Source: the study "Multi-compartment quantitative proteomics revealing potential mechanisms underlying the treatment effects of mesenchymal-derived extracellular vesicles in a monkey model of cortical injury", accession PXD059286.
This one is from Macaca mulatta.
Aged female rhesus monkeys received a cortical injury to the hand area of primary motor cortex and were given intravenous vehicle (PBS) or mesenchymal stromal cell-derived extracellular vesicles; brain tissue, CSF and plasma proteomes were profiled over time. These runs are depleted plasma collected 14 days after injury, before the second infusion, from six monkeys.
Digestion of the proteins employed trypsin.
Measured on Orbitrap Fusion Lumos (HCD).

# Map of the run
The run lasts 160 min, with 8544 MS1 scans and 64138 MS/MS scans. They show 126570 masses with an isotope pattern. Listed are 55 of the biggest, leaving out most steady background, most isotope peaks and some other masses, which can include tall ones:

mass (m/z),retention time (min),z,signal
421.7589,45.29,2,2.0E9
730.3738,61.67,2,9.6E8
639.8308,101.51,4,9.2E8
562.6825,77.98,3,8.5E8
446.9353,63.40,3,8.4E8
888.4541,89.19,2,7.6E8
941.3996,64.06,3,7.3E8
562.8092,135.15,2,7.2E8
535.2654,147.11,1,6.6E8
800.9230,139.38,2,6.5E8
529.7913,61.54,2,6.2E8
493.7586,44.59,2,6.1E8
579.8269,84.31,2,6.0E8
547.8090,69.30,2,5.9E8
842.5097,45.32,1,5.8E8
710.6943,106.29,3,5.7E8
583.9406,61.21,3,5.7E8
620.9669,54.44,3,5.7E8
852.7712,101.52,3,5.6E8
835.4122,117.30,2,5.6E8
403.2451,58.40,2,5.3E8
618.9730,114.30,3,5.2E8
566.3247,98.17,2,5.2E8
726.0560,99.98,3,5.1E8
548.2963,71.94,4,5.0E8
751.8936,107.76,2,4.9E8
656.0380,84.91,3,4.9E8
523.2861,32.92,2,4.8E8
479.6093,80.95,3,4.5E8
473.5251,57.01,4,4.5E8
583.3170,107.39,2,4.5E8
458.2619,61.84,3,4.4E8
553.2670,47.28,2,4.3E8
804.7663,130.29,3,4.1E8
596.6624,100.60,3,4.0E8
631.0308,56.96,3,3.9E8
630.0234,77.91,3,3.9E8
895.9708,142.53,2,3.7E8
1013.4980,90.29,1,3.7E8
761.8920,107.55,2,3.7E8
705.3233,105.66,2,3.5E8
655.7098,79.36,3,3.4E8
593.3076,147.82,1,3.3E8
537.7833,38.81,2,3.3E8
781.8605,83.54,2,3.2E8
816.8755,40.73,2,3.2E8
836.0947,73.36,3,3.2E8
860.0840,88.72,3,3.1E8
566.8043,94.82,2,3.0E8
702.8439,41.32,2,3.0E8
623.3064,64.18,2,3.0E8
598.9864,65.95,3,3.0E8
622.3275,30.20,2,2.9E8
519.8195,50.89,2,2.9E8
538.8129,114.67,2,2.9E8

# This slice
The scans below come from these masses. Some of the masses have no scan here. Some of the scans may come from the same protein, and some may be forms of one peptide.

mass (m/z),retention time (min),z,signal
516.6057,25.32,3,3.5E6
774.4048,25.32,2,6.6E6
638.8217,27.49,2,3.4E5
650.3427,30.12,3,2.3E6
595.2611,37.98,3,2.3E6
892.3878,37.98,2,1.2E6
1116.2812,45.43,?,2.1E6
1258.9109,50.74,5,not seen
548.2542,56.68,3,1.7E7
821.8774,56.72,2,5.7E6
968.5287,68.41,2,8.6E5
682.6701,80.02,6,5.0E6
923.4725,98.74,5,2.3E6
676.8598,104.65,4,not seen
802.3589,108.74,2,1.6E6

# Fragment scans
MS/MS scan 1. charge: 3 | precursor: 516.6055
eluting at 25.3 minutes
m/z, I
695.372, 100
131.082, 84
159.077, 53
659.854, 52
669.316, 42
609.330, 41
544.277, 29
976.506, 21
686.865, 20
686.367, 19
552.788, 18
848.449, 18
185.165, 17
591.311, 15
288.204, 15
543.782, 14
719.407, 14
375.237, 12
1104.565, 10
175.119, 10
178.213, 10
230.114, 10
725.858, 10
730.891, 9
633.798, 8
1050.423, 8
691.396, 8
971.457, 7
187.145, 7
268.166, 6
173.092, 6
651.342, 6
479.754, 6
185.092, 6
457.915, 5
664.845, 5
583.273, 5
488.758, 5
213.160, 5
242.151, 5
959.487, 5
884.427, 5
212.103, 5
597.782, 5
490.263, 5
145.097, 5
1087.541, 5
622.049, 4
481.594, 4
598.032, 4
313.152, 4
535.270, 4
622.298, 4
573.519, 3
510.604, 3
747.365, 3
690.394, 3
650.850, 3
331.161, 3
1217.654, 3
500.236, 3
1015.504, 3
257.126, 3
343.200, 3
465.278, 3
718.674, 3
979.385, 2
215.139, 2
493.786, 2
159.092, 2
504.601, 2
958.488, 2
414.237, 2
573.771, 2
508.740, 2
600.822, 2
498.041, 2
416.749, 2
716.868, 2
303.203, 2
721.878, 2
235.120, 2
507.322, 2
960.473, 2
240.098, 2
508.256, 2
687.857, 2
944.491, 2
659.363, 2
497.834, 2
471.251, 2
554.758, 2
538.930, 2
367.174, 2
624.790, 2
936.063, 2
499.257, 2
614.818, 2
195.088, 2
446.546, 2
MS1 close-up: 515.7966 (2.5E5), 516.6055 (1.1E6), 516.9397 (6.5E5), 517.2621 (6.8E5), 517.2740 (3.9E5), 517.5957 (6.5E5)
Assignments:
a2: 131.082
internal AT-28: 145.097
b2: 159.077
internal AT: 173.092
y1: 175.119
internal TL-28: 187.145
b3-18: 212.103
internal TL: 215.139
b3: 230.114
internal LQ: 242.151
internal QQ: 257.126
b4-18: 313.152
b4: 331.161
internal TLQ: 343.200
y3: 375.237
internal ATLQ: 414.237
y8-18^2+: 479.754
y8^2+: 488.758
y4: 490.263
precursor-18^3+: 510.604
y9-18^2+: 543.782
y9-17^2+: 544.277
y9^2+: 552.788
y5: 591.311
y10-17^2+: 600.822
y10^2+: 609.330
y11-18^2+: 650.850
y11-17^2+: 651.342
y11^2+: 659.854
y12-18^2+: 686.367
y12-17^2+: 686.865
y12^2+: 695.372
y6: 719.407
y13-18^2+: 721.878
y13^2+: 730.891
y7: 848.449
y8-17: 959.487
y8: 976.506
y9-17: 1087.541
y9: 1104.565
y10: 1217.654
Possible peptides: {"SAATLQQEKTDTVR": "99%"}
From: Fibulin-1 (FBLN1, F6PLV7)

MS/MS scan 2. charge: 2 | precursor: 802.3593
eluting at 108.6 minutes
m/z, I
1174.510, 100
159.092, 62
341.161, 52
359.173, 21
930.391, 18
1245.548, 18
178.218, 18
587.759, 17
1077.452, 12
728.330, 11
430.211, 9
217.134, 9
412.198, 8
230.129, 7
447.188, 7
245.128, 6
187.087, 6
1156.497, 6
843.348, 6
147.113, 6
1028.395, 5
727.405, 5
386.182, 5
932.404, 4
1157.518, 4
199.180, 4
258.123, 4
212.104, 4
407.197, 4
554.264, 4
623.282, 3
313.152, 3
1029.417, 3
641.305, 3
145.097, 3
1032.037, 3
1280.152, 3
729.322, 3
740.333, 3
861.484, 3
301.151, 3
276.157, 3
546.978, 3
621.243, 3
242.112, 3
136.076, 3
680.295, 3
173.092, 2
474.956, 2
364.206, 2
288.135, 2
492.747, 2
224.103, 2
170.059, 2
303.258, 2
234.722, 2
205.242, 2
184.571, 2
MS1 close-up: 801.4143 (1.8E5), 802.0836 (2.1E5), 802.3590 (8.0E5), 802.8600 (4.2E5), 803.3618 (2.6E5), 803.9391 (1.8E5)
Assignments:
a2: 145.097
y1: 147.113
Imm-W: 159.092
b2: 173.092
internal PF-28: 217.134
internal WA-28: 230.129
internal PF: 245.128
internal WA: 258.123
y2: 276.157
internal TW: 288.135
b3-18: 341.161
b3: 359.173
y3: 407.197
b4-18: 412.198
b4: 430.211
internal PFSD: 447.188
y4: 554.264
y10^2+: 587.759
y11^2+: 623.282
y5: 641.305
y6: 728.330
y7: 843.348
y8: 930.391
y9: 1077.452
y10-18: 1156.497
y10: 1174.510
y11: 1245.548
Possible peptides: {"ATWAPFSDSSFMEK": "75%"}

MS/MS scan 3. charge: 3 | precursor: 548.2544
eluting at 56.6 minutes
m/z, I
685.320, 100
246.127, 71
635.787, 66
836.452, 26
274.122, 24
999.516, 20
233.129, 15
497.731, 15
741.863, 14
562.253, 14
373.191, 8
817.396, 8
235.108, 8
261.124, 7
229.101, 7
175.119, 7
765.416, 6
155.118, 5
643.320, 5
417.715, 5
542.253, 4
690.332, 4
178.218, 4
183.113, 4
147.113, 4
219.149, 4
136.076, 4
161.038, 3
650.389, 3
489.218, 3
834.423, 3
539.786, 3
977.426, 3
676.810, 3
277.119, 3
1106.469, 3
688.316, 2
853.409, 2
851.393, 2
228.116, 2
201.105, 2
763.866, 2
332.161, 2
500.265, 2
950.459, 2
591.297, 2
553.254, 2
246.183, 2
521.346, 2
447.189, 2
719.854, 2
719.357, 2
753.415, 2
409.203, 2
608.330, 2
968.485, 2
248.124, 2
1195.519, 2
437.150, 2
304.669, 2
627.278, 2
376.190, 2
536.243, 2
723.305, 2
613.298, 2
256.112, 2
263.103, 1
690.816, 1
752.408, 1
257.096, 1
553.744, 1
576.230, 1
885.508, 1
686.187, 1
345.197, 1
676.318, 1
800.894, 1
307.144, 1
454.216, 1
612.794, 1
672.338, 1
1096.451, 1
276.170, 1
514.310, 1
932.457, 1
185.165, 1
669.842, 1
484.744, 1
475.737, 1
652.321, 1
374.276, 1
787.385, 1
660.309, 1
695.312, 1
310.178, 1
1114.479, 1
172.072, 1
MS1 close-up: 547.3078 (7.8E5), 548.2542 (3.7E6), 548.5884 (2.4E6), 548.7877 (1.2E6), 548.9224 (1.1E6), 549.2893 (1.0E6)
Assignments:
Imm-Y: 136.076
y1: 175.119
a2: 246.127
b2-18: 256.112
b2: 274.122
internal FE: 277.119
y4^2+: 304.669
a3: 345.197
b3: 373.191
internal VFE: 376.190
y6-17^2+: 409.203
y6^2+: 417.715
internal FEC[+57.0215]: 437.150
y7-17^2+: 489.218
y7^2+: 497.731
precursor-18^3+: 542.253
y8-17^2+: 553.744
y8^2+: 562.253
y4-17: 591.297
y4: 608.330
y9-17^2+: 627.278
y9^2+: 635.787
internal PENYR: 660.309
y10-18^2+: 676.318
y10-17^2+: 676.810
y10^2+: 685.320
y5-18: 719.357
y11^2+: 741.863
y6-17: 817.396
y6: 834.423
y7-17: 977.426
y8-17: 1106.469
Possible peptides: {"C[+57.0215]LVFEC[+57.0215]PENYRR": "99%"}
From: Fibulin-1 (FBLN1, F6PLV7)

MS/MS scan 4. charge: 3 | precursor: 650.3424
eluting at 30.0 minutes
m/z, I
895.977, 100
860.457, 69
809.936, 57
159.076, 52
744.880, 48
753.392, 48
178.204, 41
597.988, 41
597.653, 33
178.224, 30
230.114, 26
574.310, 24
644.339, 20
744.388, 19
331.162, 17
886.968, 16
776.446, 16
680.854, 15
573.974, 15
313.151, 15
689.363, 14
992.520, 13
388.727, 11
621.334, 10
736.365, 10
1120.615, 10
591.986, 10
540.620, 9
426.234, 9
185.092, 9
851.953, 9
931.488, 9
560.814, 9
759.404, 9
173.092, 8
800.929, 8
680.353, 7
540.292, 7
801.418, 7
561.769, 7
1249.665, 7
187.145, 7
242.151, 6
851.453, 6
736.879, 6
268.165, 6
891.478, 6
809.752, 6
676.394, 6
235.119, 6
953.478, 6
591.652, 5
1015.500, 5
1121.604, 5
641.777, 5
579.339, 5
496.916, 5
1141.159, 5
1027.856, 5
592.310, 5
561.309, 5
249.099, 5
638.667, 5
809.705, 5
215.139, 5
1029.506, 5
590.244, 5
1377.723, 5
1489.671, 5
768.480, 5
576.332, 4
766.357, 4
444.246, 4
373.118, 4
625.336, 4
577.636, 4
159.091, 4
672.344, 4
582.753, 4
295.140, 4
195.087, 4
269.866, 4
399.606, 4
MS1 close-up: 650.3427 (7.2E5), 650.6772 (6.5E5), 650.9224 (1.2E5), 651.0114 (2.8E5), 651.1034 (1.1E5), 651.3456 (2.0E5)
Against scan 1, this peptide measures about 401.21 Da heavier. Shared peaks include scan 1's b2, b3 and b4. Shifted by that mass: scan 1's y1 to 576.332 (y4 here), y3 to 776.446 (y6 here), y4 to 891.478 (y7 here), y5 to 992.520 (y8 here), y6 to 1120.615 (y9 here).
Assignments:
b2: 159.076
internal AT: 173.092
internal TL-28: 187.145
internal TL: 215.139
b3: 230.114
internal LQ: 242.151
b4-18: 313.151
b4: 331.162
y6^2+: 388.727
b5-18: 426.234
b5: 444.246
y9^2+: 560.814
y14^3+: 573.974
y14^3+ 13C: 574.310
y4: 576.332
y15^3+: 597.653
y15^3+ 13C: 597.988
y16^3+: 621.334
y10^2+: 625.336
precursor-18^3+: 644.339
y11-18^2+: 680.353
y11-17^2+: 680.854
y11^2+: 689.363
y12-18^2+: 744.388
y12-17^2+: 744.880
y12^2+: 753.392
y6: 776.446
y13-18^2+: 800.929
y13-17^2+: 801.418
y13^2+: 809.936
y14-18^2+: 851.453
y14-17^2+: 851.953
y14^2+: 860.457
y15-18^2+: 886.968
y7: 891.478
y15^2+: 895.977
y16^2+: 931.488
y8: 992.520
y9: 1120.615
y10: 1249.665
y11: 1377.723
Possible peptides: {"SAATLQQEKTDTVRC[+57.0215]IK": "99%"}
From: Fibulin-1 (FBLN1, F6PLV7)

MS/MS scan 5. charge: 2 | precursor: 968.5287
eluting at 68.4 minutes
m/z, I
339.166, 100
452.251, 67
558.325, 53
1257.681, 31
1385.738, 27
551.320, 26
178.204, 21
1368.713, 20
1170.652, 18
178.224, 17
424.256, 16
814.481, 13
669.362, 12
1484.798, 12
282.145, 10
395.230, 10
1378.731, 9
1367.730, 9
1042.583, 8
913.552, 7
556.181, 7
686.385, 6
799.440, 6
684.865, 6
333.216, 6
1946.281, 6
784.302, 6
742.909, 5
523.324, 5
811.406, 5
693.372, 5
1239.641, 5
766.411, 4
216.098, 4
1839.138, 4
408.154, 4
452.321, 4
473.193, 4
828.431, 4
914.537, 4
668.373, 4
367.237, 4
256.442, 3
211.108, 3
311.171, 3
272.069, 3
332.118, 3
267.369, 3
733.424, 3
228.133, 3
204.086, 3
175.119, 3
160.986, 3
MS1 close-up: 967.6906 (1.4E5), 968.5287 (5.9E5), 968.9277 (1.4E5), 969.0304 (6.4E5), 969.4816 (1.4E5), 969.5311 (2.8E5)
Assignments:
b2: 211.108
internal QS: 216.098
internal VQ: 228.133
a3: 311.171
y3: 333.216
b3: 339.166
a4: 424.256
b4: 452.251
a5: 523.324
b5: 551.320
y6: 558.325
y7-18: 668.373
y7-17: 669.362
y14-17^2+: 684.865
y7: 686.385
y14^2+: 693.372
y15^2+: 742.909
b7: 766.411
y8: 814.481
y9: 913.552
y10: 1042.583
y12: 1170.652
y13: 1257.681
y14-18: 1367.730
y14-17: 1368.713
b13: 1378.731
y14: 1385.738
y15: 1484.798
Possible peptides: {"[-17.0265]-QVQLVQSGAEVKQPGASVK": "99%"}
From: a variant or close relative of Ig-like domain-containing protein (EGK_21564, G8F202)

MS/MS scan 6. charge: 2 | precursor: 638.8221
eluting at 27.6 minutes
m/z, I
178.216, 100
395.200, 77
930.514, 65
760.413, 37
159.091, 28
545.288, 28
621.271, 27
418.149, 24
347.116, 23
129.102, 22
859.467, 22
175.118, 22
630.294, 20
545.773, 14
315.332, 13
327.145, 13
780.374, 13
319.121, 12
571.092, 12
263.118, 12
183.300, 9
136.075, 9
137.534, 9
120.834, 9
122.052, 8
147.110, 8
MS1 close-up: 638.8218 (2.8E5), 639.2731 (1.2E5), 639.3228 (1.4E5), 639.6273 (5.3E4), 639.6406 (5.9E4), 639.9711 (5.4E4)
Assignments:
y1-18: 129.102
y1: 147.110
Imm-W: 159.091
a2: 319.121
b2: 347.116
b3: 418.149
y5: 545.288
y10^2+: 545.773
precursor-17^2+: 630.294
y7: 760.413
y8: 859.467
y9: 930.514
Possible peptides: {"WC[+57.0215]AVSKPEATK": "99%"}
From: Lactotransferrin (LTF, F7BYZ5)

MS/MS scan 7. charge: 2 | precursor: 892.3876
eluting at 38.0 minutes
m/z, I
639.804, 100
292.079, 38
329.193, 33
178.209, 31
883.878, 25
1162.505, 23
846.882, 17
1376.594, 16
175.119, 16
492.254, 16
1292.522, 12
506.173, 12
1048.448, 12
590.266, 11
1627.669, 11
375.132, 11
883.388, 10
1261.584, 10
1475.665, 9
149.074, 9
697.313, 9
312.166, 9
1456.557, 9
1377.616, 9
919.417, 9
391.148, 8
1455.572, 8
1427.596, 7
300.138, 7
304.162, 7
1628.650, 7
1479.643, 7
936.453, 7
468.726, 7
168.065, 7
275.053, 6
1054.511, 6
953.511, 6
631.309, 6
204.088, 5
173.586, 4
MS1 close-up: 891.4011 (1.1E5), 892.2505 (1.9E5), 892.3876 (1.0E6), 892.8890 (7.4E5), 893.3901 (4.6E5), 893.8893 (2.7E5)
Assignments:
y1: 175.119
b2: 292.079
y3-17: 312.166
y3: 329.193
internal C[+57.0215]VD: 375.132
b3: 391.148
y7^2+: 468.726
y4: 492.254
b4: 506.173
y9^2+: 590.266
y10^2+: 639.804
y11^2+: 697.313
precursor-18^2+: 883.388
precursor-17^2+: 883.878
y7-17: 919.417
y7: 936.453
y8-17: 1048.448
y9-17: 1162.505
y10-17: 1261.584
b10: 1292.522
y11-17: 1376.594
b11: 1455.572
y12-17: 1475.665
Possible peptides: {"MC[+57.0215]VDVNEC[+57.0215]QRYPGR": "99%"}
From: Fibulin-1 (FBLN1, F6PLV7)

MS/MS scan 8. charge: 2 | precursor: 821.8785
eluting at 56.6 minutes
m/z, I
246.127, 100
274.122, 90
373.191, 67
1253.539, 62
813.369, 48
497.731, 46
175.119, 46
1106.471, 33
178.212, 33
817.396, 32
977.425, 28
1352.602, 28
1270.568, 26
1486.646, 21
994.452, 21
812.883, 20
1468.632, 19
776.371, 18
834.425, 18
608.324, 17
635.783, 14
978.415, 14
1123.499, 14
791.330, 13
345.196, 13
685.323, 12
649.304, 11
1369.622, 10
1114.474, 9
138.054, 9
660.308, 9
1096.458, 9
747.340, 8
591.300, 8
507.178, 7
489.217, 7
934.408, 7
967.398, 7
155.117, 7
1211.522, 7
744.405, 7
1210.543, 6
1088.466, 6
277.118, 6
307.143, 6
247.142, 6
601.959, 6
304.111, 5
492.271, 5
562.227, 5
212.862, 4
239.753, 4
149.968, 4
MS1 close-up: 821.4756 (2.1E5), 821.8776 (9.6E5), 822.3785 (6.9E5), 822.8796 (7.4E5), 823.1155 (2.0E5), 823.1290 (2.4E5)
Same neutral mass as scan 3, in a different charge state and at about the same time. Recurring here: that scan's b2, b3, y1, y4, y6, y7^2+, y9^2+ and y10^2+.
Assignments:
y1: 175.119
a2: 246.127
internal VF: 247.142
b2: 274.122
internal FE: 277.118
a3: 345.196
b3: 373.191
y7-17^2+: 489.217
y7^2+: 497.731
y4-17: 591.300
y4: 608.324
y9^2+: 635.783
b5: 649.304
internal PENYR: 660.308
y10^2+: 685.323
b6-18: 791.330
precursor-18^2+: 812.883
precursor-17^2+: 813.369
y6-17: 817.396
y6: 834.425
y7-17: 977.425
y7: 994.452
y8-17: 1106.471
y8: 1123.499
y9-17: 1253.539
y9: 1270.568
y10-17: 1352.602
y10: 1369.622
b11: 1468.632
Possible peptides: {"C[+57.0215]LVFEC[+57.0215]PENYRR": "99%"}
From: Fibulin-1 (FBLN1, F6PLV7)

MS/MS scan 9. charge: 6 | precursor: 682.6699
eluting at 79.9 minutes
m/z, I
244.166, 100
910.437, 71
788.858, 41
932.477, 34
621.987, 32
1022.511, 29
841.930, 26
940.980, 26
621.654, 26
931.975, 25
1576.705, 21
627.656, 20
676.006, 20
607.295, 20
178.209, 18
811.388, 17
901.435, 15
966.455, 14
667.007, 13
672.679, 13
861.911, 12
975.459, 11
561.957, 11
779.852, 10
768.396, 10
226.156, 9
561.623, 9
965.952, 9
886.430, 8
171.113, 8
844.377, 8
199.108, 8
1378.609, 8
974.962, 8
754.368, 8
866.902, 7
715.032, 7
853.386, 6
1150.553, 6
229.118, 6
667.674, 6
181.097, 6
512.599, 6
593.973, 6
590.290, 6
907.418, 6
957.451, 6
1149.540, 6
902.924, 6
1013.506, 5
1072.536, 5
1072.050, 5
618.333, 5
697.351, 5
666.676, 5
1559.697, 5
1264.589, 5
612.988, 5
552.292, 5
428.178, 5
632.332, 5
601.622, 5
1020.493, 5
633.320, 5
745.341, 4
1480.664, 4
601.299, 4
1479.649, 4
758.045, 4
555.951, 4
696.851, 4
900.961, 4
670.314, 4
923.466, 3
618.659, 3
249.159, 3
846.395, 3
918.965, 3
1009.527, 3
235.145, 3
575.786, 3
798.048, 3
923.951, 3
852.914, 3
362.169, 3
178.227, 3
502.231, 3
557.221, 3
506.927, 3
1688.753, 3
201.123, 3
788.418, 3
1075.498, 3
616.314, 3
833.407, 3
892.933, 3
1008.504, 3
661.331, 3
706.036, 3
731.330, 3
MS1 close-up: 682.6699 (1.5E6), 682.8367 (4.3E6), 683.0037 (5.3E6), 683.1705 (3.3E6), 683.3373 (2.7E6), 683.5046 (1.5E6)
Assignments: none
Possible peptides: no peptide assigned

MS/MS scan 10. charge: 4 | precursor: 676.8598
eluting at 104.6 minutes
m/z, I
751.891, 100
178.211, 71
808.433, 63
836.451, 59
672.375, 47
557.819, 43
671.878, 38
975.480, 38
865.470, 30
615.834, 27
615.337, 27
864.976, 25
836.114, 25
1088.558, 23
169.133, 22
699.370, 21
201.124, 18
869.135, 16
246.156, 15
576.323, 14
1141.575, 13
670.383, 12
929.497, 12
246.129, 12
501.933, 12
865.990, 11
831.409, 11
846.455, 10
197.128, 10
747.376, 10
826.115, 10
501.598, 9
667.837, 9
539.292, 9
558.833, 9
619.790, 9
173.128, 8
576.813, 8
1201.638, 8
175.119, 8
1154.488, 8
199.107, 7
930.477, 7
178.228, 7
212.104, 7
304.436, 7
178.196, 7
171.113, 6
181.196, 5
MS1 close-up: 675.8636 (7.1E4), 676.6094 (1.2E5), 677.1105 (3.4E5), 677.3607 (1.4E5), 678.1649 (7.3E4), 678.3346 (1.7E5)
Assignments:
internal PV-28: 169.133
y1: 175.119
internal PV: 197.128
a2: 201.124
y2: 246.156
y13^3+: 501.598
y13^3+ 13C: 501.933
y14^3+: 539.292
y10^2+: 557.819
y11^2+: 615.337
y11^2+ 13C: 615.834
y12^2+: 671.878
y6: 672.375
b6: 699.370
y13^2+: 751.891
y14^2+: 808.433
y15^2+: 864.976
y15^2+ 13C: 865.470
y16^2+: 929.497
b8: 975.480
b9: 1088.558
b10: 1201.638
Possible peptides: {"DLKLNDFELLC[+57.0215]LDGTRKPVTEAR with an M+1 precursor": "99%"}
From: Lactotransferrin (LTF, F7BYZ5)

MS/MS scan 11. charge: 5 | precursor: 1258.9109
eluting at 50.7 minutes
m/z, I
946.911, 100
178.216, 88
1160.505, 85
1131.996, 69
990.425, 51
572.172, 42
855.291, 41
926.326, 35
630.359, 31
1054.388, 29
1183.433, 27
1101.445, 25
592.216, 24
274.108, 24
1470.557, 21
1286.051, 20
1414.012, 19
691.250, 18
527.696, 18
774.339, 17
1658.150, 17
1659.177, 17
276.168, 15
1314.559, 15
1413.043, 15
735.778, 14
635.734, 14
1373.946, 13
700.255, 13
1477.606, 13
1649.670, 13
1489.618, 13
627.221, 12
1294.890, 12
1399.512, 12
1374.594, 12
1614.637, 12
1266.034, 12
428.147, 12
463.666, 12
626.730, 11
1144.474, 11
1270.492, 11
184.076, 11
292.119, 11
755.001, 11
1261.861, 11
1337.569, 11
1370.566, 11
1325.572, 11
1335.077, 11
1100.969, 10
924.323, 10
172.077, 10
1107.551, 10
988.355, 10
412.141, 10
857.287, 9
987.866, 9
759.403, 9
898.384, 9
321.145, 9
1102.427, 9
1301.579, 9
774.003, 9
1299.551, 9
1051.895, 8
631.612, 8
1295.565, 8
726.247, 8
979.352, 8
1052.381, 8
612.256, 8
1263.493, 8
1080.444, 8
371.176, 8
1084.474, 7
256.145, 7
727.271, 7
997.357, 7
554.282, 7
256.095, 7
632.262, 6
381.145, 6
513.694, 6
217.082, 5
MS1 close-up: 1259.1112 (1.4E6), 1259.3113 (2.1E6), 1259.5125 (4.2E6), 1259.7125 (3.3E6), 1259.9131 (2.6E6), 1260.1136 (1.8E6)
Assignments: none
Possible peptides: none found

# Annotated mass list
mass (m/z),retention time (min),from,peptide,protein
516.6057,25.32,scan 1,SAATLQQEKTDTVR,FBLN1
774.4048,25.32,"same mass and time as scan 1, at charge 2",SAATLQQEKTDTVR,FBLN1
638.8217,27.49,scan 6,WC[+57.0215]AVSKPEATK,LTF
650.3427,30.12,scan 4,SAATLQQEKTDTVRC[+57.0215]IK,FBLN1
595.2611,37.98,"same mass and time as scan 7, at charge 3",MC[+57.0215]VDVNEC[+57.0215]QRYPGR,FBLN1
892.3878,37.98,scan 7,MC[+57.0215]VDVNEC[+57.0215]QRYPGR,FBLN1
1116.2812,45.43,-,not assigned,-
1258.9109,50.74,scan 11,not assigned,-
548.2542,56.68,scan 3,C[+57.0215]LVFEC[+57.0215]PENYRR,FBLN1
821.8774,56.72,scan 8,C[+57.0215]LVFEC[+57.0215]PENYRR,FBLN1
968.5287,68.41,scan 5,[-17.0265]-QVQLVQSGAEVKQPGASVK,a variant or close relative of Ig-like domain-containing protein (G8F202)
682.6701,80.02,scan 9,not assigned,-
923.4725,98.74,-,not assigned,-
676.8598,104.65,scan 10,DLKLNDFELLC[+57.0215]LDGTRKPVTEAR with an M+1 precursor,LTF
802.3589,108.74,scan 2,ATWAPFSDSSFMEK (uncertain),-

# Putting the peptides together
- Scans 1, 3, 4, 7 and 8: 4 peptides of Fibulin-1 (FBLN1, F6PLV7). These scans cover residues 396-409 and 551-579 of its 703 residues.
- Scans 6 and 10: 2 peptides of Lactotransferrin (LTF, F7BYZ5). These scans cover residues 27-37 and 621-643 of its 747 residues.